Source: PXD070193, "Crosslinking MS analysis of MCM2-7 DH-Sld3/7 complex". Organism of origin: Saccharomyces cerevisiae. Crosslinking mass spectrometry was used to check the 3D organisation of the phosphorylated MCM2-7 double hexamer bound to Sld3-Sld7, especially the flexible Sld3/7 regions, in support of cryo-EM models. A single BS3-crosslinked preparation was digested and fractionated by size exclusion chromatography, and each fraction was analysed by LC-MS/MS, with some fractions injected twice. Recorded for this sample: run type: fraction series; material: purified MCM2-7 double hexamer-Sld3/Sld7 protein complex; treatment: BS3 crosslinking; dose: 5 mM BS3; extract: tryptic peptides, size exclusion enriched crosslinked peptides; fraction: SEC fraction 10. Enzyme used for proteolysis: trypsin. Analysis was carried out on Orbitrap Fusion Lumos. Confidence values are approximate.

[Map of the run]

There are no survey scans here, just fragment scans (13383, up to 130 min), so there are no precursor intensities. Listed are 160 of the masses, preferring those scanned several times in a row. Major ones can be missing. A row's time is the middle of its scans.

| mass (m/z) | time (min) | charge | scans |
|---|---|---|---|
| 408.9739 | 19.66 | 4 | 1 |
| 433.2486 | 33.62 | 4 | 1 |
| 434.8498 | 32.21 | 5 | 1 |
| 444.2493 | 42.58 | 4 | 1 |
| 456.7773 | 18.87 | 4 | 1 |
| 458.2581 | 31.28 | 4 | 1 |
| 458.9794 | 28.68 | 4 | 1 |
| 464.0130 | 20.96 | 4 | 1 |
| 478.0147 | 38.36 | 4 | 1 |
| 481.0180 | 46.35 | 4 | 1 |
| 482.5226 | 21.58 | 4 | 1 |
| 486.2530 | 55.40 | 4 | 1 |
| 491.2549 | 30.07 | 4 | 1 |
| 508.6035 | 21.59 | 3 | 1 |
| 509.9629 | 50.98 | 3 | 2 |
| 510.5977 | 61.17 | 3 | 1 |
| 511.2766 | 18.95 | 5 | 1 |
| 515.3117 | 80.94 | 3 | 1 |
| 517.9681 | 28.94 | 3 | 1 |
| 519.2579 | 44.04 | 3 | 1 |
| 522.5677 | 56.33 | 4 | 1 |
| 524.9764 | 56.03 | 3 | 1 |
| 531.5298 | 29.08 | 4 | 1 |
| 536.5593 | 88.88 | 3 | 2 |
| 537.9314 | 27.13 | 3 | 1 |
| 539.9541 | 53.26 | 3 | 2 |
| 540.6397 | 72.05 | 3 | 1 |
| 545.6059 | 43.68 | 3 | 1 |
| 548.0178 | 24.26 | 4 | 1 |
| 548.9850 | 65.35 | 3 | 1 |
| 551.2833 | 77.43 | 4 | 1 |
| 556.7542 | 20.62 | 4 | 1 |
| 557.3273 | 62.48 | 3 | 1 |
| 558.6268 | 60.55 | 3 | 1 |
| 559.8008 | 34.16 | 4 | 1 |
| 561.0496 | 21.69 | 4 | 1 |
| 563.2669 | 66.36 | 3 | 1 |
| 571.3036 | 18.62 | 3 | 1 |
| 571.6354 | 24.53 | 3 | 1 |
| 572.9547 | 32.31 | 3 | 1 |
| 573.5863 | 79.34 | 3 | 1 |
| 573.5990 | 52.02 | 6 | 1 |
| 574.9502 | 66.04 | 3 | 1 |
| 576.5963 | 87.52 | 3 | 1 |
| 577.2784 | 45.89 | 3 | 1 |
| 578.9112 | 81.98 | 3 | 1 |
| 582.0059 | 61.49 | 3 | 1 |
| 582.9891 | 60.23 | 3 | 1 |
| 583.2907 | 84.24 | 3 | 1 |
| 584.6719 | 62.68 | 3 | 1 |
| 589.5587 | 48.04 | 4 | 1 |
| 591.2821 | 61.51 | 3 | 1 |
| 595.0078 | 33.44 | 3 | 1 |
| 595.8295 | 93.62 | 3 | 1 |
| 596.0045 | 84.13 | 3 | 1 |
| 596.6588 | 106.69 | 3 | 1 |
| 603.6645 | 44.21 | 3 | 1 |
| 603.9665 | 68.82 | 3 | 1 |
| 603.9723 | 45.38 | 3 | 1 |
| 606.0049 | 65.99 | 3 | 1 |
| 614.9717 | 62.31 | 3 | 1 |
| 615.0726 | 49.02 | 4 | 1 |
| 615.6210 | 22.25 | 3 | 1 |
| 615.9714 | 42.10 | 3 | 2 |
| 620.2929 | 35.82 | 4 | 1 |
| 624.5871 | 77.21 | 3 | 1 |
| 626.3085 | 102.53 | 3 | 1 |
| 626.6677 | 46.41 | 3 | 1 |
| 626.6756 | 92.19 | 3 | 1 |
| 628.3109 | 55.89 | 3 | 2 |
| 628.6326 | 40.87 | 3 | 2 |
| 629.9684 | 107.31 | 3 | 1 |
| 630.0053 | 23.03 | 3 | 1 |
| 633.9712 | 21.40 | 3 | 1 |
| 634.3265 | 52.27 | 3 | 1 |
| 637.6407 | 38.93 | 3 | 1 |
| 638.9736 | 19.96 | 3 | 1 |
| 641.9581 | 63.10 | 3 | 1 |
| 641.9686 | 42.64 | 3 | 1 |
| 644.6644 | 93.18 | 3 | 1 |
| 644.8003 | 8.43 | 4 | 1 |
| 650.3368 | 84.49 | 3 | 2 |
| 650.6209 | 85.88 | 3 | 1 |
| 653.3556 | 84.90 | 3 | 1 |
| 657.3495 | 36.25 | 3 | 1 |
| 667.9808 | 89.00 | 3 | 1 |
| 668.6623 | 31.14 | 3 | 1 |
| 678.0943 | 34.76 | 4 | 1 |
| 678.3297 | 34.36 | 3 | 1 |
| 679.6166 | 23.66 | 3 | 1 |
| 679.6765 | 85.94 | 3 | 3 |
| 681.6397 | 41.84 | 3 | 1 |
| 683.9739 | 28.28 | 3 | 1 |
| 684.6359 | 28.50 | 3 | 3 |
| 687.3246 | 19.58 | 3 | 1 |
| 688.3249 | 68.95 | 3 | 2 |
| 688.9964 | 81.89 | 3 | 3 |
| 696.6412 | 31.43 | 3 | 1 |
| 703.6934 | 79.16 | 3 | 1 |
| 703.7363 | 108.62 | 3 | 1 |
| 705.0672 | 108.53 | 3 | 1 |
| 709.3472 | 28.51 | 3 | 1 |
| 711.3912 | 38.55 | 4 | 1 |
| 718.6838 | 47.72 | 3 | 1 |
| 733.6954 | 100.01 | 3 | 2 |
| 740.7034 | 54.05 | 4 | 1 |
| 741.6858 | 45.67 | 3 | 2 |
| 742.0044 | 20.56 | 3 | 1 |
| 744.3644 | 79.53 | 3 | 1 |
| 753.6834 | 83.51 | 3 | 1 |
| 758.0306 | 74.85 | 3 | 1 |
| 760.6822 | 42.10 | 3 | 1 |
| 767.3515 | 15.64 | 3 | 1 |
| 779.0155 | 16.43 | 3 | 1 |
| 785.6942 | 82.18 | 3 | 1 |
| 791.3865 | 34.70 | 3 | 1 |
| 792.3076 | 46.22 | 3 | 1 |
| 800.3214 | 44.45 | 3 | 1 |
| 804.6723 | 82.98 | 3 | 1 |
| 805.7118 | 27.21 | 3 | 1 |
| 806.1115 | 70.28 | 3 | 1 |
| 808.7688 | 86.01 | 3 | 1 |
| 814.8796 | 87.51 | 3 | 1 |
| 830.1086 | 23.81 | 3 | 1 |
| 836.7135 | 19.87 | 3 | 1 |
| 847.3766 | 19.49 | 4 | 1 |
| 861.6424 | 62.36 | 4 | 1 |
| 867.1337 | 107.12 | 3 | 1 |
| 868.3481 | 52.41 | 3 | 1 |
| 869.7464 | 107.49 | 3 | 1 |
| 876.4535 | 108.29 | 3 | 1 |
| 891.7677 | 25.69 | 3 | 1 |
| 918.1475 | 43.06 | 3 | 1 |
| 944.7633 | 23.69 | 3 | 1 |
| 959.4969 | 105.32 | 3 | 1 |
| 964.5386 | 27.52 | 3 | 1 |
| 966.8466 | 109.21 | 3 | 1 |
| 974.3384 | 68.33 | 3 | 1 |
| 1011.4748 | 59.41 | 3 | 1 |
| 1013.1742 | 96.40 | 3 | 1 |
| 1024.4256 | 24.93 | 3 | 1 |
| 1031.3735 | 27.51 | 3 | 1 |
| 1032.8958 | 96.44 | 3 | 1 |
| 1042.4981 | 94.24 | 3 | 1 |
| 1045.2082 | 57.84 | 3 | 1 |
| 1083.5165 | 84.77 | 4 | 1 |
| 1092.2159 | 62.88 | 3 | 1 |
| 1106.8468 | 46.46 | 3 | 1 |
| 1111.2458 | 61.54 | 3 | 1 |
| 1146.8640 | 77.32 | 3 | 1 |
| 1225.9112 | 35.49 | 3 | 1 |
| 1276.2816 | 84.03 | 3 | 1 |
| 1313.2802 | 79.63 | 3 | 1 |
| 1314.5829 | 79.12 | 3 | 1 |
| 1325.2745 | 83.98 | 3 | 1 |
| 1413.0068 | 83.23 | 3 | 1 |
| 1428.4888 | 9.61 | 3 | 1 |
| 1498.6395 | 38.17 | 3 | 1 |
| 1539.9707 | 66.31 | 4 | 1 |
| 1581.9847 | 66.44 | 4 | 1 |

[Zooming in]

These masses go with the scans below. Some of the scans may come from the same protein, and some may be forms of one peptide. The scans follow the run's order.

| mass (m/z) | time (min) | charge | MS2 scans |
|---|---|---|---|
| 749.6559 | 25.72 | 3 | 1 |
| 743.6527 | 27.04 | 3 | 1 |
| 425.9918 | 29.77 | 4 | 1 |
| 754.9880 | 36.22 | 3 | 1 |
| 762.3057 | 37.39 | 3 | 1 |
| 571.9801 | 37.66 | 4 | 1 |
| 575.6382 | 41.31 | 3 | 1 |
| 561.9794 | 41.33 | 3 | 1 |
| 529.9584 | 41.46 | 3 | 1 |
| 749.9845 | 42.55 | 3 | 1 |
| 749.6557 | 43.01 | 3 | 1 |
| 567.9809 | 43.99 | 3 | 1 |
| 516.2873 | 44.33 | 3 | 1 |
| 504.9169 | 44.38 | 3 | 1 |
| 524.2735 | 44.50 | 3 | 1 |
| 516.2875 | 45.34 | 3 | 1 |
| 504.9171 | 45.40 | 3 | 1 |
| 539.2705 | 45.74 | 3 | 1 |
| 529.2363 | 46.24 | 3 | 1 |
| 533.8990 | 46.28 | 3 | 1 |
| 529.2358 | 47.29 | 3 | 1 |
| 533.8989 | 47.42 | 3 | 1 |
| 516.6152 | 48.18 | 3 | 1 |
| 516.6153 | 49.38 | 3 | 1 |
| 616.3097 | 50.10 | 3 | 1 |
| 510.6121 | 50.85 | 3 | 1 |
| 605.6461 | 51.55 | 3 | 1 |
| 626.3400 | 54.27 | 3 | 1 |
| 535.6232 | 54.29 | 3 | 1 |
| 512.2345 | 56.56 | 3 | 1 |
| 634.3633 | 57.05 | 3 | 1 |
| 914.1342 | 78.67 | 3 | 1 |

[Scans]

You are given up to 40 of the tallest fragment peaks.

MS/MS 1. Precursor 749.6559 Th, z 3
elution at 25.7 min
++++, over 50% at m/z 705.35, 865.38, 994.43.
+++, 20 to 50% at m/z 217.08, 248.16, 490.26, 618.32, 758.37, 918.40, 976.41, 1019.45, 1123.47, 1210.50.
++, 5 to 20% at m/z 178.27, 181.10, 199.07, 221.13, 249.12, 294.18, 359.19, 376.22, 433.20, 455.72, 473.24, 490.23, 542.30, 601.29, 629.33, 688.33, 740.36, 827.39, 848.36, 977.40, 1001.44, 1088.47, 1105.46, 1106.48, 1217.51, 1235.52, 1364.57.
Interpretation: TFTPLSEC(+57.02)TSEEC(+57.02)SQNQTK 99%
Assignments:
248.16 → y2
376.22 → y3
490.26 → y4
618.32 → y5
705.35 → y6
865.38 → y7
433.20 → y7 2+
994.43 → y8
1123.47 → y9
1210.50 → y10
249.12 → b2
359.19 → y3-NH3
473.24 → y4-NH3
601.29 → y5-NH3
688.33 → y6-NH3
848.36 → y7-NH3
976.41 → y8-H2O
977.40 → y8-NH3
1105.46 → y9-H2O
542.30 → b5-H2O
629.33 → b6-H2O
758.37 → b7-H2O
918.40 → b8-H2O
1019.45 → b9-H2O
1106.48 → b10-H2O
1235.52 → b11-H2O
1364.57 → b12-H2O
221.13 → a2
199.07 → int. SE-H2O
217.08 → int. SE

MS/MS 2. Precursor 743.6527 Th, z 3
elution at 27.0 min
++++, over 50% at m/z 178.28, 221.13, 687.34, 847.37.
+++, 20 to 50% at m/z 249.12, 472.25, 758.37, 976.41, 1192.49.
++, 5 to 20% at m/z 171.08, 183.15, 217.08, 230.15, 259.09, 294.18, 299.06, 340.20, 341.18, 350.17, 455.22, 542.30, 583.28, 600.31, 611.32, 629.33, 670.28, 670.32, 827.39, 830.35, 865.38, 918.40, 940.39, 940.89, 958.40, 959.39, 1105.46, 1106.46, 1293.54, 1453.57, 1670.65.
Interpretation: none found

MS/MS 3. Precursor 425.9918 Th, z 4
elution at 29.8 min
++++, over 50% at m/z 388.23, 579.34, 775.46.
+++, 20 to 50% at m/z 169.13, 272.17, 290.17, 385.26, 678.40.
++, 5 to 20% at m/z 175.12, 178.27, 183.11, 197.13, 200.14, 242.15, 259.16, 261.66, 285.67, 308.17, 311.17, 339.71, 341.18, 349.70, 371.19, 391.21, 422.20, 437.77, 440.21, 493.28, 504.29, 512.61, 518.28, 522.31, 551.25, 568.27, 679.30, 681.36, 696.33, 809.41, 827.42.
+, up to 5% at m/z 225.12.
Interpretation: IQELSQQVPVGHIPR 99%
Assignments:
175.12 → y1
272.17 → y2
385.26 → y3
522.31 → y4
261.66 → y4 2+
579.34 → y5
290.17 → y5 2+
678.40 → y6
339.71 → y6 2+
775.46 → y7
388.23 → y7 2+
259.16 → y7 3+
437.77 → y8 2+
242.15 → b2
371.19 → b3
827.42 → b7
493.28 → y9-NH3 2+
225.12 → b2-NH3
681.36 → b6-H2O
809.41 → b7-H2O
169.13 → int. VP-CO
197.13 → int. VP
308.17 → int. GHI
391.21 → int. PVGH
504.29 → int. PVGHI

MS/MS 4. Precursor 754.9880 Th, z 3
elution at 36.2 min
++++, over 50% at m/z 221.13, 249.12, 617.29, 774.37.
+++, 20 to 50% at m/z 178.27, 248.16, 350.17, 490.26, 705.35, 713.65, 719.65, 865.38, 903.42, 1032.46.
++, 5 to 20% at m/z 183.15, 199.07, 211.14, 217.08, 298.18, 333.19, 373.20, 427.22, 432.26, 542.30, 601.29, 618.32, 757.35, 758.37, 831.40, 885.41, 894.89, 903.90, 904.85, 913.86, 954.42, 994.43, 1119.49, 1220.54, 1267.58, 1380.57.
Interpretation: no reliable match

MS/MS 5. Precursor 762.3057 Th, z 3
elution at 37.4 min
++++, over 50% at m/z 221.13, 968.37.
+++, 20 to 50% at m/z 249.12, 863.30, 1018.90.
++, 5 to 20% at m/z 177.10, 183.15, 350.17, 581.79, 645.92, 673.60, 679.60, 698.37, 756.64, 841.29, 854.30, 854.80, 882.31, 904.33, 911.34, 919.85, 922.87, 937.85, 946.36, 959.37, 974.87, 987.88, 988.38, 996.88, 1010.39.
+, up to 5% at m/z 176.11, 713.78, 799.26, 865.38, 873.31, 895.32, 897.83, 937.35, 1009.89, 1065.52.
Interpretation: TFTPLSEC(+57.02)TSEEC(+57.02)SQNQTK plus a calcium ion in place of two protons (+37.947 Da), site not determined 40%
Assignments:
865.38 → y7
863.30 → y14 2+
919.85 → y15 2+
968.37 → y16 2+
645.92 → y16 3+
1018.90 → y17 2+
679.60 → y17 3+
249.12 → b2
350.17 → b3
854.30 → y14-H2O 2+
854.80 → y14-NH3 2+
911.34 → y15-NH3 2+
959.37 → y16-H2O 2+
1009.89 → y17-H2O 2+
1010.39 → y17-NH3 2+
221.13 → a2
756.64 → precursor-NH3 3+

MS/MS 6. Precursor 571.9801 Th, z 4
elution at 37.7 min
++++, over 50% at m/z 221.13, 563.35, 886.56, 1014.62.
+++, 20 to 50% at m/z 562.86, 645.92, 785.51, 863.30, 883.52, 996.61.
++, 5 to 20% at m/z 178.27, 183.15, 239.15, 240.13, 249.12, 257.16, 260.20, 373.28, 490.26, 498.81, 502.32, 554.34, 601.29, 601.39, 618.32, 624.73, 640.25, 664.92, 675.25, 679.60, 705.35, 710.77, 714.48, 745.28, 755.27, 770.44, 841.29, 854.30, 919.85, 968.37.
Compared with scan 1, the neutral mass is about 37.95 Da heavier. The peaks in common include scan 1's b2, y4, y5 and y6.
Interpretation: TFTPLSEC(+57.02)TSEEC(+57.02)SQNQTK plus a calcium ion in place of two protons (+37.947 Da), site not determined 90%
Assignments:
490.26 → y4
618.32 → y5
705.35 → y6
624.73 → y10 2+
675.25 → y11 2+
755.27 → y12 2+
863.30 → y14 2+
919.85 → y15 2+
968.37 → y16 2+
249.12 → b2
601.29 → y5-NH3
854.30 → y14-H2O 2+
221.13 → a2

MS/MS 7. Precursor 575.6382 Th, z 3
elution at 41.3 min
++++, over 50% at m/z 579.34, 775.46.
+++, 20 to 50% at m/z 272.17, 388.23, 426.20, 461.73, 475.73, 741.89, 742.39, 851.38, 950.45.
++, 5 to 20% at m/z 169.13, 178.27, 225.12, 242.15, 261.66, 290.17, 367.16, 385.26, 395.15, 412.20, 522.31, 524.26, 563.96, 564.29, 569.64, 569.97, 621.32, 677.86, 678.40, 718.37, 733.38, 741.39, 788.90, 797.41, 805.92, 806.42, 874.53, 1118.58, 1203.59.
Relative to scan 3, the neutral mass is about 23.95 Da heavier. Shared peaks include scan 3's y3, y4, y4 2+, y5, y5 2+, y6, y7 and y7 2+. Moved by the same mass: scan 3's b3 to 395.15, b7 to 851.38.
Interpretation: IQELSQQVPVGHIPR plus an aluminium ion in place of three protons (+23.958 Da), site not determined 90%
Assignments:
272.17 → y2
385.26 → y3
522.31 → y4
261.66 → y4 2+
579.34 → y5
290.17 → y5 2+
678.40 → y6
775.46 → y7
388.23 → y7 2+
874.53 → y8
742.39 → y13 2+
806.42 → y14 2+
242.15 → b2
395.15 → b3
851.38 → b7
950.45 → b8
1203.59 → b11
733.38 → y13-H2O 2+
797.41 → y14-H2O 2+
225.12 → b2-NH3
718.37 → b13-H2O 2+
367.16 → a3
569.64 → precursor-H2O 3+
569.97 → precursor-NH3 3+

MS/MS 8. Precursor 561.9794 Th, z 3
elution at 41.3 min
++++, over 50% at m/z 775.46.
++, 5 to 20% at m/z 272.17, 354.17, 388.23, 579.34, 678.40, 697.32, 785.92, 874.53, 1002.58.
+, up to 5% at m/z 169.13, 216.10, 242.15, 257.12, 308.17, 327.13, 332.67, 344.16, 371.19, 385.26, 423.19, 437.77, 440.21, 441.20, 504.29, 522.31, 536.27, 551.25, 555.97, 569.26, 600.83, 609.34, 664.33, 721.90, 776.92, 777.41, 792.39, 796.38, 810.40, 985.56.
Interpretation: no confident match

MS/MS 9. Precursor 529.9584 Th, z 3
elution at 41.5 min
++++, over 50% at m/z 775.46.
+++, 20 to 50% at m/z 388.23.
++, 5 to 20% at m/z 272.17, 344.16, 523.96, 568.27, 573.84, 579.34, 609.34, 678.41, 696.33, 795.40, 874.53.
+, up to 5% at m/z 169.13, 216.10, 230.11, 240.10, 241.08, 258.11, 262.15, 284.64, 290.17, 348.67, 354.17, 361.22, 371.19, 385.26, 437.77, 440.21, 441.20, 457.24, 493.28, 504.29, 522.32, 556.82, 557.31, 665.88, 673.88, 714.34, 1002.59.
Compared with scan 3, the neutral mass is about 113.08 Da lighter. Shared peaks include scan 3's y3, y4, y5, y5 2+, y6, y7, y7 2+ and y8 2+. Shifted by that mass: that scan's b3 to 258.11 (b2 here), b7 to 714.34 (b6 here).
Interpretation: QELSQQVPVGHIPR 99%
Assignments:
272.17 → y2
385.26 → y3
522.32 → y4
579.34 → y5
290.17 → y5 2+
678.41 → y6
775.46 → y7
388.23 → y7 2+
874.53 → y8
437.77 → y8 2+
1002.59 → y9
609.34 → y11 2+
665.88 → y12 2+
258.11 → b2
371.19 → b3
714.34 → b6
493.28 → y9-NH3 2+
557.31 → y10-NH3 2+
240.10 → b2-H2O
241.08 → b2-NH3
354.17 → b3-NH3
440.21 → b4-H2O
441.20 → b4-NH3
568.27 → b5-H2O
696.33 → b6-H2O
795.40 → b7-H2O
230.11 → a2
523.96 → precursor-H2O 3+
216.10 → int. SQ
344.16 → int. SQQ
457.24 → int. LSQQ
504.29 → int. PVGHI

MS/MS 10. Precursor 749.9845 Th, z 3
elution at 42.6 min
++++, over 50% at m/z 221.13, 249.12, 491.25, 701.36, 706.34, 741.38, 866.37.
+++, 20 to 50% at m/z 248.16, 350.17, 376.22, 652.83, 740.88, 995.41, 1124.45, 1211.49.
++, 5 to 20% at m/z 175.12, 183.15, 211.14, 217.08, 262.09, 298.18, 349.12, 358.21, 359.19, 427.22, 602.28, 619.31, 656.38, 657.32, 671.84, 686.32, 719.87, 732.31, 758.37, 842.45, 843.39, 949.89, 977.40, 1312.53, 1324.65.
Against scan 1, the neutral mass is about 0.99 Da heavier. Shared peaks include scan 1's b2, y2 and y3. Shifted by that mass: that scan's y4 to 491.25, y5 to 619.31, y6 to 706.34, y7 to 866.37, y8 to 995.41.
Interpretation: TFTPLSEC(+57.02)TSEEC(+57.02)SQN(+0.98)QTK 98%
Assignments:
248.16 → y2
376.22 → y3
491.25 → y4
619.31 → y5
706.34 → y6
866.37 → y7
995.41 → y8
1124.45 → y9
1211.49 → y10
1312.53 → y11
949.89 → y16 2+
249.12 → b2
350.17 → b3
358.21 → y3-H2O
359.19 → y3-NH3
602.28 → y5-NH3
977.40 → y8-H2O
758.37 → b7-H2O
221.13 → a2
183.15 → int. PL-CO
211.14 → int. PL
217.08 → int. SE
262.09 → int. C(+57.02)T
298.18 → int. PLS
349.12 → int. C(+57.02)TS
427.22 → int. PLSE

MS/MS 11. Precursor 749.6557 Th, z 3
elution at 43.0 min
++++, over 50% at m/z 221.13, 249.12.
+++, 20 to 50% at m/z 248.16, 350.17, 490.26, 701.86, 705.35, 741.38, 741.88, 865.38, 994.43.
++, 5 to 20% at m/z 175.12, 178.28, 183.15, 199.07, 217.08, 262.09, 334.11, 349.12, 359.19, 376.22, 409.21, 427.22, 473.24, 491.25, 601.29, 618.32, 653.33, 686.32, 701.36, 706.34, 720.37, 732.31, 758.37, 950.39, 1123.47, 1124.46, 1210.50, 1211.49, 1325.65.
The same precursor as scan 1, but 17 min later. The peaks in common include scan 1's y3, y4, y5, y6, y7, y8, y9 and y10.
Interpretation: TFTPLSEC(+57.02)TSEEC(+57.02)SQNQTK 99%
Assignments:
248.16 → y2
376.22 → y3
490.26 → y4
618.32 → y5
705.35 → y6
865.38 → y7
994.43 → y8
1123.47 → y9
1210.50 → y10
249.12 → b2
350.17 → b3
359.19 → y3-NH3
473.24 → y4-NH3
601.29 → y5-NH3
758.37 → b7-H2O
221.13 → a2
199.07 → int. SE-H2O
217.08 → int. SE
262.09 → int. C(+57.02)T
349.12 → int. C(+57.02)TS
427.22 → int. PLSE
1124.46 → y9 13C

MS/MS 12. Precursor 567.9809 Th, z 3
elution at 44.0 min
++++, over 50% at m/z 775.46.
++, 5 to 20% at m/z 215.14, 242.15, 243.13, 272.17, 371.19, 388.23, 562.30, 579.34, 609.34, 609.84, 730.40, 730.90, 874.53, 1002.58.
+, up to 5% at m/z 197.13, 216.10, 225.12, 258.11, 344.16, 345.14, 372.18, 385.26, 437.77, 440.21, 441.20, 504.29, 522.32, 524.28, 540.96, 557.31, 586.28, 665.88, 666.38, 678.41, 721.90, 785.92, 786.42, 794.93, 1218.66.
Compared with scan 3, this peptide measures about 0.98 Da heavier. The peaks in common include scan 3's y2, y3, y4, y5, y6, y7, y7 2+ and y8 2+.
Interpretation: IQELSQ(+0.98)QVPVGHIPR 80%; else IQ(+0.98)ELSQQVPVGHIPR 10%
The fragments leave the site open.
Assignments under the best match:
272.17 → y2
385.26 → y3
522.32 → y4
579.34 → y5
678.41 → y6
775.46 → y7
388.23 → y7 2+
874.53 → y8
437.77 → y8 2+
1002.58 → y9
1218.66 → y11
609.84 → y11 2+
666.38 → y12 2+
730.90 → y13 2+
794.93 → y14 2+
242.15 → b2
371.19 → b3
721.90 → y13-H2O 2+
785.92 → y14-H2O 2+
786.42 → y14-NH3 2+
225.12 → b2-NH3
197.13 → int. VP
215.14 → int. EL-CO
243.13 → int. EL
258.11 → int. QE
345.14 → int. SQ(+0.98)Q
504.29 → int. PVGHI

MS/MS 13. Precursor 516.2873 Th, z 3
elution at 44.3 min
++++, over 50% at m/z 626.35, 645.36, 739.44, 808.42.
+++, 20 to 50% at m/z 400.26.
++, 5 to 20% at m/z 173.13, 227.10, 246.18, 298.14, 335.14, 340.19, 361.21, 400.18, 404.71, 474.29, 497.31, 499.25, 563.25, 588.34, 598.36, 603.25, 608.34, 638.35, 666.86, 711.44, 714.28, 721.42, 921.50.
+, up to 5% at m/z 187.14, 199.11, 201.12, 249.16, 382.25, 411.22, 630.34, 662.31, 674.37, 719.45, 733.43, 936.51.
Interpretation: KSIAPEIYGNLDVK 99%
Assignments:
246.18 → y2
361.21 → y3
474.29 → y4
588.34 → y5
645.36 → y6
808.42 → y7
404.71 → y7 2+
921.50 → y8
400.26 → b4
497.31 → b5
249.16 → b5 2+
626.35 → b6
739.44 → b7
199.11 → b2-NH3
382.25 → b4-H2O
608.34 → b6-H2O
721.42 → b7-H2O
598.36 → a6
711.44 → a7
173.13 → int. SI-CO
201.12 → int. SI
227.10 → int. PE
298.14 → int. APE
335.14 → int. YGN
340.19 → int. PEI
400.18 → int. GNLD
411.22 → int. IAPE

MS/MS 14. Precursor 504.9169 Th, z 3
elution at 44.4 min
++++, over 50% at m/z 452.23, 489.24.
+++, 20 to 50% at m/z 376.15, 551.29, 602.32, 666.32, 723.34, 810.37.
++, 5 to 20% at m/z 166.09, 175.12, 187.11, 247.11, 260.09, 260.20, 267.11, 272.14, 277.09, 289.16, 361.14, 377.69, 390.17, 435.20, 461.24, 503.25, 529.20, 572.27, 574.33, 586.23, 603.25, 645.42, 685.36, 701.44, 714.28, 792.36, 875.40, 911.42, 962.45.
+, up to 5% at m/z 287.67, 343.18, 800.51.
Interpretation: VM(+15.99)ELITSGDVYNR 99%
Assignments:
175.12 → y1
289.16 → y2
452.23 → y3
551.29 → y4
666.32 → y5
723.34 → y6
810.37 → y7
911.42 → y8
247.11 → b2
376.15 → b3
489.24 → b4
602.32 → b5
962.45 → b9
272.14 → y2-NH3
435.20 → y3-NH3
792.36 → y7-H2O
685.36 → b6-H2O
461.24 → a4
574.33 → a5
260.09 → int. SGD
277.09 → int. M(+15.99)E
361.14 → int. TSGD
390.17 → int. M(+15.99)EL
503.25 → int. M(+15.99)ELI

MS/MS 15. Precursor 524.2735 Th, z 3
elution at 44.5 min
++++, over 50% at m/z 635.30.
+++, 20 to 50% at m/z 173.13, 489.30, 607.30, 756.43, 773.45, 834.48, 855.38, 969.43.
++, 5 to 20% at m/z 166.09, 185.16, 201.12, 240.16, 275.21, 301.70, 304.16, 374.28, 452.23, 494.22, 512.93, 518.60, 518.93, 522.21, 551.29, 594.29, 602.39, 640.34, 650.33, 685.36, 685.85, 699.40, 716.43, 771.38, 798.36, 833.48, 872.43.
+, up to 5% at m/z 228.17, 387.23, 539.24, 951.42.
Interpretation: SIAPEIYGNLDVKK, carrying an aluminium ion in place of three protons (+23.958 Da) at an undetermined site 90%
Assignments:
275.21 → y2
374.28 → y3
489.30 → y4
602.39 → y5
301.70 → y5 2+
716.43 → y6
773.45 → y7
387.23 → y7 2+
650.33 → y11 2+
685.85 → y12 2+
201.12 → b2
522.21 → b5
635.30 → b6
798.36 → b7
855.38 → b8
969.43 → b9
699.40 → y6-NH3
756.43 → y7-NH3
951.42 → b9-H2O
173.13 → a2
494.22 → a5
607.30 → a6
518.60 → precursor-NH3 3+
228.17 → int. VK
518.93 → precursor-NH3 3+ 13C

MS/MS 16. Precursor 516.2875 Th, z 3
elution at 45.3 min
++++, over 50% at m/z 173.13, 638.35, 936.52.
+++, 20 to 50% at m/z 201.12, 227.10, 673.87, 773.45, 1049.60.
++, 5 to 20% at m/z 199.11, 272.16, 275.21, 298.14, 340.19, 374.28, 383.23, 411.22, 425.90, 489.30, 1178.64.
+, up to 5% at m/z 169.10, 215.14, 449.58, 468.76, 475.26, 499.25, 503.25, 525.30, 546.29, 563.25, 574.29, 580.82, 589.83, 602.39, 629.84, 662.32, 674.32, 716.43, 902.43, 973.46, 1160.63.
Relative to scan 15, the neutral mass is about 23.96 Da lighter. Recurring here: scan 15's b2, y2, y3, y4, y5, y6 and y7. Shifted by that mass, divided by the ion's charge: scan 15's y11 2+ to 638.35, y12 2+ to 673.87.
Interpretation: SIAPEIYGNLDVKK 99%
Assignments:
275.21 → y2
374.28 → y3
489.30 → y4
602.39 → y5
716.43 → y6
773.45 → y7
936.52 → y8
468.76 → y8 2+
1049.60 → y9
525.30 → y9 2+
1178.64 → y10
589.83 → y10 2+
638.35 → y11 2+
425.90 → y11 3+
673.87 → y12 2+
449.58 → y12 3+
201.12 → b2
272.16 → b3
1160.63 → y10-H2O
580.82 → y10-H2O 2+
629.84 → y11-NH3 2+
173.13 → a2
169.10 → int. AP
199.11 → int. PE-CO
227.10 → int. PE
298.14 → int. APE
340.19 → int. PEI
411.22 → int. IAPE
503.25 → int. PEIY
674.32 → int. PEIYGN

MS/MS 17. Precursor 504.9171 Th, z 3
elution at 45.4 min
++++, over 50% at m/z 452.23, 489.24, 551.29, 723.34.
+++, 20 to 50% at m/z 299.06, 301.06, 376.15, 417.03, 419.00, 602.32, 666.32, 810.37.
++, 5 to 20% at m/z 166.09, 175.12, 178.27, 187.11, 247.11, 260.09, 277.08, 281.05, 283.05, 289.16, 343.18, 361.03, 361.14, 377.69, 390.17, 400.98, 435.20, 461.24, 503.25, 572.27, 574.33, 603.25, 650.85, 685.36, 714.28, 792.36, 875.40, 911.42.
The same precursor as scan 14. Recurring here: that scan's y1, y2, y3, y4, y5, y6, y7 and y8.
Interpretation: VM(+15.99)ELITSGDVYNR 99%
Assignments:
175.12 → y1
289.16 → y2
452.23 → y3
551.29 → y4
666.32 → y5
723.34 → y6
810.37 → y7
911.42 → y8
247.11 → b2
376.15 → b3
489.24 → b4
602.32 → b5
435.20 → y3-NH3
792.36 → y7-H2O
685.36 → b6-H2O
461.24 → a4
574.33 → a5
260.09 → int. SGD
277.08 → int. M(+15.99)E
361.14 → int. TSGD
390.17 → int. M(+15.99)EL
503.25 → int. M(+15.99)ELI

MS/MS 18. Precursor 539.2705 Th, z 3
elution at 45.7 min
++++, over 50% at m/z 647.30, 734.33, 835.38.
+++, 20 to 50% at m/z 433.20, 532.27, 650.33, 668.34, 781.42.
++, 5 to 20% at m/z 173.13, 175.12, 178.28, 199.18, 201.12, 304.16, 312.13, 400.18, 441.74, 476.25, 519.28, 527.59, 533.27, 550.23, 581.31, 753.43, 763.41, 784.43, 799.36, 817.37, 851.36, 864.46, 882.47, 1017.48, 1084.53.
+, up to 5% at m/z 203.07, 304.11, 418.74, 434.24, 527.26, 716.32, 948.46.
Interpretation: KFASFSLTSDVEER 99%
Assignments:
175.12 → y1
304.16 → y2
433.20 → y3
532.27 → y4
647.30 → y5
734.33 → y6
835.38 → y7
948.46 → y8
434.24 → b4
581.31 → b5
668.34 → b6
781.42 → b7
882.47 → b8
441.74 → b8 2+
1084.53 → b10
716.32 → y6-H2O
817.37 → y7-H2O
1017.48 → y9-H2O
650.33 → b6-H2O
763.41 → b7-H2O
864.46 → b8-H2O
476.25 → b9-H2O 2+
753.43 → a7
533.27 → precursor-H2O 3+
173.13 → int. SL-CO
201.12 → int. SL
203.07 → int. SD
304.11 → int. TSD

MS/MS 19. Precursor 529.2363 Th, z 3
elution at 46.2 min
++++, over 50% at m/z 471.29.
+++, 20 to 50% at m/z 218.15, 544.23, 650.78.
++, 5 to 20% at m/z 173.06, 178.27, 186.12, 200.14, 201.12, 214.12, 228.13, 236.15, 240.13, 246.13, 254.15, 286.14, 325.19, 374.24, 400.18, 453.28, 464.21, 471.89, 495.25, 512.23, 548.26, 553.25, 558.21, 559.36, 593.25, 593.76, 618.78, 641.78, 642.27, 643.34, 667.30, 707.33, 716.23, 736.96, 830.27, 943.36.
Interpretation: GDINVC(+57.02)LM(+15.99)GDPGVAK with an aluminium ion in place of three protons (+23.958 Da) (unlocalised) 90%
Assignments:
218.15 → y2
374.24 → y4
471.29 → y5
236.15 → y5 2+
667.30 → y7
464.21 → y9 2+
544.23 → y10 2+
593.76 → y11 2+
650.78 → y12 2+
707.33 → y13 2+
471.89 → y13 3+
173.06 → b2
286.14 → b3
400.18 → b4
200.14 → y2-H2O
201.12 → y2-NH3
593.25 → y6-NH3
512.23 → y10-CH4SO 2+
618.78 → y12-CH4SO 2+
641.78 → y12-H2O 2+
642.27 → y12-NH3 2+
186.12 → int. NV-CO
214.12 → int. NV
228.13 → int. IN
254.15 → int. PGV
325.19 → int. PGVA

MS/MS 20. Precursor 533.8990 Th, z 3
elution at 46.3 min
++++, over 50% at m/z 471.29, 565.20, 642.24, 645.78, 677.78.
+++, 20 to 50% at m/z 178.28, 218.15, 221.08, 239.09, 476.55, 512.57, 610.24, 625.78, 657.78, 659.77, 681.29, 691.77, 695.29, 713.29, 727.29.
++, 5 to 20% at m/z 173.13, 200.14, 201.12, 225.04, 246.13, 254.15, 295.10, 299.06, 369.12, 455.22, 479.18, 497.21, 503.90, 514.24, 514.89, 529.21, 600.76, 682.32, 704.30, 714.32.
Interpretation: GDINVC(+57.02)LM(+15.99)GDPGVAK, carrying a calcium ion in place of two protons (+37.947 Da) at an undetermined site 40%
Assignments:
218.15 → y2
471.29 → y5
681.29 → y7
600.76 → y11 2+
657.78 → y12 2+
714.32 → y13 2+
476.55 → y13 3+
514.89 → y14 3+
200.14 → y2-H2O
201.12 → y2-NH3
625.78 → y12-CH4SO 2+
682.32 → y13-CH4SO 2+
512.57 → precursor-CH4SO 3+
254.15 → int. PGV

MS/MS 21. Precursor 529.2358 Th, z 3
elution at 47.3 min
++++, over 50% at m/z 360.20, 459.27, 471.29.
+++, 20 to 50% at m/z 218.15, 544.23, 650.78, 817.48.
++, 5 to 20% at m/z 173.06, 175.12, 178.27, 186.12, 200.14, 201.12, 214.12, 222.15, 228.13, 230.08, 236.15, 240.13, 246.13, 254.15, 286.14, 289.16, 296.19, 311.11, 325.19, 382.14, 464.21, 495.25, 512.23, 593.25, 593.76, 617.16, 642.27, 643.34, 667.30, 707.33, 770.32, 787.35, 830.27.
The same precursor as scan 19. Shared peaks include scan 19's y5, y5 2+, y7, y9 2+, y10 2+, y11 2+, y12 2+ and y13 2+.
Interpretation: GDINVC(+57.02)LM(+15.99)GDPGVAK + an aluminium ion in place of three protons (+23.958 Da) (site open) 90%
Assignments:
218.15 → y2
471.29 → y5
236.15 → y5 2+
667.30 → y7
464.21 → y9 2+
544.23 → y10 2+
593.76 → y11 2+
650.78 → y12 2+
707.33 → y13 2+
173.06 → b2
286.14 → b3
200.14 → y2-H2O
201.12 → y2-NH3
593.25 → y6-NH3
512.23 → y10-CH4SO 2+
186.12 → int. NV-CO
214.12 → int. NV
228.13 → int. IN
254.15 → int. PGV
325.19 → int. PGVA

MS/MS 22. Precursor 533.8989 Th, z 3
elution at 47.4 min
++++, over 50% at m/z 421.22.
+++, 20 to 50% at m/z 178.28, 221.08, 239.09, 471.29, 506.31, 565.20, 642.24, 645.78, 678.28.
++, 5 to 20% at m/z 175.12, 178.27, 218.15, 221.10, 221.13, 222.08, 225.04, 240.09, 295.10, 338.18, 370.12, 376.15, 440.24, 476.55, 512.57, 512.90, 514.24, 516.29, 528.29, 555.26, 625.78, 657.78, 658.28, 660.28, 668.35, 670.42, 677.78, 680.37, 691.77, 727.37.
Interpretation: GDINVC(+57.02)LM(+15.99)GDPGVAK with a calcium ion in place of two protons (+37.947 Da); the site is not settled 40%
Assignments:
218.15 → y2
471.29 → y5
657.78 → y12 2+
476.55 → y13 3+
625.78 → y12-CH4SO 2+
512.57 → precursor-CH4SO 3+
512.90 → precursor-CH4SO 3+ 13C
658.28 → y12 2+ 13C

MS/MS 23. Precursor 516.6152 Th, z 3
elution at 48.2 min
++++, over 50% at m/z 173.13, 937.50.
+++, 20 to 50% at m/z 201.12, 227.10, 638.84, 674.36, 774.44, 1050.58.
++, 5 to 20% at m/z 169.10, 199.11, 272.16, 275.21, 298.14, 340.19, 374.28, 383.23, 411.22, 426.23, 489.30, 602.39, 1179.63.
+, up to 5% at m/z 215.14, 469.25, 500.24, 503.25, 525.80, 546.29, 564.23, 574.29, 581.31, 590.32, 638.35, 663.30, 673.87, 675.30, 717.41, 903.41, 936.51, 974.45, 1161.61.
Compared with scan 16, this peptide measures about 0.98 Da heavier. The peaks in common include scan 16's b2, b3, y2, y3, y4 and y5. Shifted by that mass, divided by the ion's charge: scan 16's y6 to 717.41, y7 to 774.44, y8 to 937.50, y8 2+ to 469.25, y9 to 1050.58.
Interpretation: SIAPEIYGN(+0.98)LDVKK 99%
Assignments:
275.21 → y2
374.28 → y3
489.30 → y4
602.39 → y5
717.41 → y6
774.44 → y7
937.50 → y8
469.25 → y8 2+
1050.58 → y9
525.80 → y9 2+
1179.63 → y10
590.32 → y10 2+
638.84 → y11 2+
426.23 → y11 3+
674.36 → y12 2+
201.12 → b2
272.16 → b3
1161.61 → y10-H2O
581.31 → y10-H2O 2+
173.13 → a2
169.10 → int. AP
199.11 → int. PE-CO
227.10 → int. PE
298.14 → int. APE
340.19 → int. PEI
411.22 → int. IAPE
503.25 → int. PEIY
675.30 → int. PEIYGN(+0.98)

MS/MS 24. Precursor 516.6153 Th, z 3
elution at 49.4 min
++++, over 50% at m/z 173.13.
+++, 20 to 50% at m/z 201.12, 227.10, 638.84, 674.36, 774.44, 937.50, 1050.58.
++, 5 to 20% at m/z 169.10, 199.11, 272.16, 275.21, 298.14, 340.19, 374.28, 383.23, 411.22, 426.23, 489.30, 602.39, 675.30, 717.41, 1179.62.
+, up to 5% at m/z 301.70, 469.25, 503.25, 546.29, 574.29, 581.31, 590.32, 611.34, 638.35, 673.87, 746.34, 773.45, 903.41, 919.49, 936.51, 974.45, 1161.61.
Same precursor as scan 23. The peaks in common include that scan's y8, y8 2+, y9, y10, y10 2+, y11 2+, y11 3+ and y12 2+.
Interpretation: SIAPEIYGN(+0.98)LDVKK 99%
Assignments:
275.21 → y2
374.28 → y3
489.30 → y4
602.39 → y5
301.70 → y5 2+
717.41 → y6
774.44 → y7
937.50 → y8
469.25 → y8 2+
1050.58 → y9
1179.62 → y10
590.32 → y10 2+
638.84 → y11 2+
426.23 → y11 3+
674.36 → y12 2+
201.12 → b2
272.16 → b3
611.34 → b6
919.49 → y8-H2O
1161.61 → y10-H2O
581.31 → y10-H2O 2+
173.13 → a2
169.10 → int. AP
199.11 → int. PE-CO
227.10 → int. PE
298.14 → int. APE
340.19 → int. PEI
411.22 → int. IAPE
503.25 → int. PEIY
675.30 → int. PEIYGN(+0.98)

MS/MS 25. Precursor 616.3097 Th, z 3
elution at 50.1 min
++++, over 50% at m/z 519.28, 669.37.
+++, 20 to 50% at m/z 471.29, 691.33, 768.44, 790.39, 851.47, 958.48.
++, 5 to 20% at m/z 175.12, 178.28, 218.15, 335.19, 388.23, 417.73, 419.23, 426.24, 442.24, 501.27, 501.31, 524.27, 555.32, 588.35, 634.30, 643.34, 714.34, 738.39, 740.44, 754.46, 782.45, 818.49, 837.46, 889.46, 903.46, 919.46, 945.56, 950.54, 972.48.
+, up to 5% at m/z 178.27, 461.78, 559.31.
Interpretation: IRGDINVC(+57.02)LM(+31.99)GDPGVAK 90%
Assignments:
218.15 → y2
471.29 → y5
643.34 → y7
919.46 → y9
442.24 → b4
555.32 → b5
669.37 → b6
335.19 → b6 2+
768.44 → b7
740.44 → a7

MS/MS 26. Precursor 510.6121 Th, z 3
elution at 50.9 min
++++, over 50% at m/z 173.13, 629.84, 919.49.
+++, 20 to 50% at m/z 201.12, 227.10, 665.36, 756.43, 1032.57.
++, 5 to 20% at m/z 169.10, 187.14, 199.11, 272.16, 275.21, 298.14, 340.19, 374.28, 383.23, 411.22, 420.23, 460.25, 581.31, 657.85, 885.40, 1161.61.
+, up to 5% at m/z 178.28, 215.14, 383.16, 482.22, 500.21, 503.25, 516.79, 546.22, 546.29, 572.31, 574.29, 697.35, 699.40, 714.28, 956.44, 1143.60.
Compared with scan 16, this peptide measures about 17.03 Da lighter. Recurring here: that scan's b2, b3, y2 and y3. Moved by the same mass, divided by the ion's charge: scan 16's y6 to 699.40, y7 to 756.43, y8 to 919.49, y8 2+ to 460.25, y9 to 1032.57.
Interpretation: SIAPEIYGN(-17.03)LDVKK 70%
Assignments:
275.21 → y2
374.28 → y3
699.40 → y6
756.43 → y7
919.49 → y8
460.25 → y8 2+
1032.57 → y9
516.79 → y9 2+
1161.61 → y10
581.31 → y10 2+
629.84 → y11 2+
420.23 → y11 3+
665.36 → y12 2+
201.12 → b2
272.16 → b3
1143.60 → y10-H2O
572.31 → y10-H2O 2+
173.13 → a2
169.10 → int. AP
199.11 → int. PE-CO
227.10 → int. PE
298.14 → int. APE
340.19 → int. PEI
383.16 → int. GN(-17.03)LD
411.22 → int. IAPE
503.25 → int. PEIY

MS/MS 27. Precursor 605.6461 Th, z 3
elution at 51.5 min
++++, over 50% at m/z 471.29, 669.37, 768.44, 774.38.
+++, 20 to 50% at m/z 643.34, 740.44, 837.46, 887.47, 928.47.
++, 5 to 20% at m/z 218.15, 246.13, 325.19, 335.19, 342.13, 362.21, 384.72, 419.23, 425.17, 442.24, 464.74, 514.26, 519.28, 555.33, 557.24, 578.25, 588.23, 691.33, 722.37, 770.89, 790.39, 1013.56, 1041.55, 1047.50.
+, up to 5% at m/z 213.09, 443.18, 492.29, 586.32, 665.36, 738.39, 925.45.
Relative to scan 25, the neutral mass is about 31.99 Da lighter. Shared peaks include scan 25's b4, b5, b6, b6 2+, b7, y2, y5 and y7. Shifted by that mass: that scan's y9 to 887.47.
Interpretation: IRGDINVC(+57.02)LMGDPGVAK 99%
Assignments:
218.15 → y2
471.29 → y5
586.32 → y6
643.34 → y7
774.38 → y8
887.47 → y9
1047.50 → y10
442.24 → b4
555.33 → b5
669.37 → b6
335.19 → b6 2+
768.44 → b7
384.72 → b7 2+
928.47 → b8
464.74 → b8 2+
1041.55 → b9
790.39 → b15-H2O 2+
740.44 → a7
1013.56 → a9
213.09 → int. DP
325.19 → int. PGVA

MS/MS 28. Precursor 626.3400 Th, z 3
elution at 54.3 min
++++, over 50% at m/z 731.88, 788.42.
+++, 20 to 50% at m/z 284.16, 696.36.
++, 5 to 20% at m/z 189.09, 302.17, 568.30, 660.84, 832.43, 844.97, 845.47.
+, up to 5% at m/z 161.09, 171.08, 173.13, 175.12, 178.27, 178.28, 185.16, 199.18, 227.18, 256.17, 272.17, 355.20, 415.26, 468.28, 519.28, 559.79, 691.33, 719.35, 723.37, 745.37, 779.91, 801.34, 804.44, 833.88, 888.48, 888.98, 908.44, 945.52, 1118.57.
Interpretation: TSILAAANPLYGRYNPR 99%
Assignments:
175.12 → y1
272.17 → y2
568.30 → y9 2+
660.84 → y11 2+
696.36 → y12 2+
731.88 → y13 2+
788.42 → y14 2+
844.97 → y15 2+
888.48 → y16 2+
189.09 → b2
302.17 → b3
415.26 → b4
745.37 → y6-NH3
908.44 → y7-NH3
1118.57 → y9-NH3
559.79 → y9-NH3 2+
723.37 → y13-NH3 2+
779.91 → y14-NH3 2+
171.08 → b2-H2O
284.16 → b3-H2O
468.28 → b5-H2O
161.09 → a2
199.18 → int. IL-CO
227.18 → int. IL
256.17 → int. LAA
845.47 → y15 2+ 13C
888.98 → y16 2+ 13C

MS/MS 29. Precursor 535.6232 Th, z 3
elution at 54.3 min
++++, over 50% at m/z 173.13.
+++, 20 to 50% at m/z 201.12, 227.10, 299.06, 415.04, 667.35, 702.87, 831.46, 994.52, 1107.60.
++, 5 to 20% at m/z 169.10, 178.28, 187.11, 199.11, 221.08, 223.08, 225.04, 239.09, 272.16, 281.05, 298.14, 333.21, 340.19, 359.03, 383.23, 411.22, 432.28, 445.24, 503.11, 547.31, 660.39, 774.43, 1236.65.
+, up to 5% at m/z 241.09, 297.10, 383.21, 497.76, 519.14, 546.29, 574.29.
Compared with scan 16, this peptide measures about 58.01 Da heavier. The peaks in common include scan 16's b2 and b3. Shifted by that mass: that scan's y2 to 333.21, y3 to 432.28, y4 to 547.31, y5 to 660.39, y6 to 774.43.
Interpretation: SIAPEIYGNLDVK(+58.01)K 65%; else SIAPEIYGNLDVKK(+58.01) 10%
The fragments leave the site open.
Assignments under the best match:
333.21 → y2
432.28 → y3
547.31 → y4
660.39 → y5
774.43 → y6
831.46 → y7
994.52 → y8
497.76 → y8 2+
1107.60 → y9
1236.65 → y10
667.35 → y11 2+
445.24 → y11 3+
702.87 → y12 2+
201.12 → b2
272.16 → b3
173.13 → a2
169.10 → int. AP
199.11 → int. PE-CO
227.10 → int. PE
298.14 → int. APE
340.19 → int. PEI
411.22 → int. IAPE

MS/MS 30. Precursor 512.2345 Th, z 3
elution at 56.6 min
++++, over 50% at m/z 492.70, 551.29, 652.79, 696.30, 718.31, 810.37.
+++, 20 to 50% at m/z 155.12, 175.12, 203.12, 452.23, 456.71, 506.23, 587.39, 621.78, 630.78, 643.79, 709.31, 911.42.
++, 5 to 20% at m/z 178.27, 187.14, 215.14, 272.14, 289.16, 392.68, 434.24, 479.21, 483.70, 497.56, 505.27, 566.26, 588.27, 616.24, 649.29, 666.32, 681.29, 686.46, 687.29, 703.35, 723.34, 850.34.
Interpretation: no confident match

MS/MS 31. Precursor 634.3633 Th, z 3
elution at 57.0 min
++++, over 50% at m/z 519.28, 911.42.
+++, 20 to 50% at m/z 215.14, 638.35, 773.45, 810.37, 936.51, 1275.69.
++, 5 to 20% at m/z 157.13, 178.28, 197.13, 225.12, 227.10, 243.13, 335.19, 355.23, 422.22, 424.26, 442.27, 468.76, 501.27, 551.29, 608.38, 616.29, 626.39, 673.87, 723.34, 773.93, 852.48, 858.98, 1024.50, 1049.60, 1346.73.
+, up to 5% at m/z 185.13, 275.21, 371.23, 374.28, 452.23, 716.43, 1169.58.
Compared with scan 16, the neutral mass is about 354.23 Da heavier. The peaks in common include scan 16's y3, y6, y7, y8, y8 2+, y9, y11 2+ and y12 2+. Shifted by that mass: that scan's b3 to 626.39 (b6 here).
Interpretation: LAK(+42.01)SIAPEIYGNLDVKK 90%
Assignments:
275.21 → y2
374.28 → y3
716.43 → y6
773.45 → y7
936.51 → y8
468.76 → y8 2+
1049.60 → y9
1275.69 → y11
638.35 → y11 2+
1346.73 → y12
673.87 → y12 2+
773.93 → y14 2+
858.98 → y15 2+
185.13 → b2
355.23 → b3
442.27 → b4
626.39 → b6
852.48 → b8
424.26 → b4-H2O
608.38 → b6-H2O
157.13 → a2
215.14 → int. EI-CO
225.12 → int. EI-H2O
227.10 → int. PE
243.13 → int. EI
371.23 → int. K(+42.01)SI

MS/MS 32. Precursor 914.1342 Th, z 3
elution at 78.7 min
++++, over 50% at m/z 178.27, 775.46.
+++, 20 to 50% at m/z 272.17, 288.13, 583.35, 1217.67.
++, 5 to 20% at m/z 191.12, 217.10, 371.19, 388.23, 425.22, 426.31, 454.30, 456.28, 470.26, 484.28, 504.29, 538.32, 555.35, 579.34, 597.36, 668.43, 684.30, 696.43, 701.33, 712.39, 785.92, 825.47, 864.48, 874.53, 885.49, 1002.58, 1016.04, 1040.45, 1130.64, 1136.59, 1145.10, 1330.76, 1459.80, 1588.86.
Compared with scan 3, this peptide measures about 1039.44 Da heavier. Recurring here: that scan's y2, y5, y7 and y7 2+.
Interpretation: FSAFQEC(+57.02)K(+42.01)IQELSQQVPVGHIPR 90%
Assignments:
272.17 → y2
579.34 → y5
775.46 → y7
388.23 → y7 2+
874.53 → y8
1002.58 → y9
1130.64 → y10
1217.67 → y11
1330.76 → y12
1459.80 → y13
1016.04 → y17 2+
1040.45 → b8
785.92 → y14-NH3 2+
217.10 → b2-H2O
288.13 → b3-H2O
371.19 → int. IQE
484.28 → int. IQEL
504.29 → int. PVGHI

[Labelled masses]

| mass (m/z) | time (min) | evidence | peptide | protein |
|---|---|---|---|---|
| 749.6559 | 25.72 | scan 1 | TFTPLSEC(+57.02)TSEEC(+57.02)SQNQTK | MCM7 |
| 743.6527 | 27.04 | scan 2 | not assigned | - |
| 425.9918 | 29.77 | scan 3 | IQELSQQVPVGHIPR | MCM7 |
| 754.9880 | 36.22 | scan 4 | not assigned | - |
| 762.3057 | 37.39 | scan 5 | TFTPLSEC(+57.02)TSEEC(+57.02)SQNQTK with a calcium ion in place of two protons (+37.947 Da) (unlocalised) (only a guess) | MCM7, if the peptide is right |
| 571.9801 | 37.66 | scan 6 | TFTPLSEC(+57.02)TSEEC(+57.02)SQNQTK and a calcium ion in place of two protons (+37.947 Da), position not fixed by the fragments | MCM7 |
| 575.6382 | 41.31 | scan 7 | IQELSQQVPVGHIPR and an aluminium ion in place of three protons (+23.958 Da), position not fixed by the fragments | MCM7 |
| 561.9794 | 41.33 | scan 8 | not assigned | - |
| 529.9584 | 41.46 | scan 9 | QELSQQVPVGHIPR | MCM7 |
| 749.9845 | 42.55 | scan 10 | TFTPLSEC(+57.02)TSEEC(+57.02)SQN(+0.98)QTK | MCM7 |
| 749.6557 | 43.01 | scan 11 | TFTPLSEC(+57.02)TSEEC(+57.02)SQNQTK | MCM7 |
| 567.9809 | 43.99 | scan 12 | IQELSQ(+0.98)QVPVGHIPR (site uncertain) | MCM7 |
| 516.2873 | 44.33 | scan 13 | KSIAPEIYGNLDVK | MCM7 |
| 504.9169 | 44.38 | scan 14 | VM(+15.99)ELITSGDVYNR | MCM7 |
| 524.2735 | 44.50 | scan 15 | SIAPEIYGNLDVKK with an aluminium ion in place of three protons (+23.958 Da); the site is not settled | MCM7 |
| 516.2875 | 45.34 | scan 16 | SIAPEIYGNLDVKK | MCM7 |
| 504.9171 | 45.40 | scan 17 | VM(+15.99)ELITSGDVYNR | MCM7 |
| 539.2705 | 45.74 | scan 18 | KFASFSLTSDVEER | MCM7 |
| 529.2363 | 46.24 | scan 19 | GDINVC(+57.02)LM(+15.99)GDPGVAK and an aluminium ion in place of three protons (+23.958 Da), position not fixed by the fragments | MCM7 |
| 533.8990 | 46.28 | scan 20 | GDINVC(+57.02)LM(+15.99)GDPGVAK with a calcium ion in place of two protons (+37.947 Da) (unlocalised) (only a guess) | MCM7, if the peptide is right |
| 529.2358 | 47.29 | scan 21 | GDINVC(+57.02)LM(+15.99)GDPGVAK + an aluminium ion in place of three protons (+23.958 Da) (site open) | MCM7 |
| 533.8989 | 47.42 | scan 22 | GDINVC(+57.02)LM(+15.99)GDPGVAK with a calcium ion in place of two protons (+37.947 Da); the site is not settled (only a guess) | MCM7, if the peptide is right |
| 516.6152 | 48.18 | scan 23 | SIAPEIYGN(+0.98)LDVKK | MCM7 |
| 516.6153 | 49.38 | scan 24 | SIAPEIYGN(+0.98)LDVKK | MCM7 |
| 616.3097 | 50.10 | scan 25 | IRGDINVC(+57.02)LM(+31.99)GDPGVAK | MCM7 |
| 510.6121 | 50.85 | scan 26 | SIAPEIYGN(-17.03)LDVKK (uncertain) | MCM7, if the peptide is right |
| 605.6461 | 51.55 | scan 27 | IRGDINVC(+57.02)LMGDPGVAK | MCM7 |
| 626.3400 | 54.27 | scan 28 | TSILAAANPLYGRYNPR | MCM7 |
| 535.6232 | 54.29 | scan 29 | SIAPEIYGNLDVK(+58.01)K (uncertain) | MCM7, if the peptide is right |
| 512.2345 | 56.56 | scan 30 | not assigned | - |
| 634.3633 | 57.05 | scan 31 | LAK(+42.01)SIAPEIYGNLDVKK | MCM7 |
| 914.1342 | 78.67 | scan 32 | FSAFQEC(+57.02)K(+42.01)IQELSQQVPVGHIPR | MCM7 |

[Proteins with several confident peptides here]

- Scans 1, 3, 6, 7, 9, 10, 11, 12, 13, 14, 15, 16, 17, 18, 19, 21, 23, 24, 25, 27, 28, 31 and 32: 12 peptides of DNA replication licensing factor MCM7 (MCM7, P38132). These scans cover residues 277-295, 307-329, 387-430, 450-466 and 561-577 of its 845 residues. Scans 5, 20, 22, 26 and 29 may belong here too.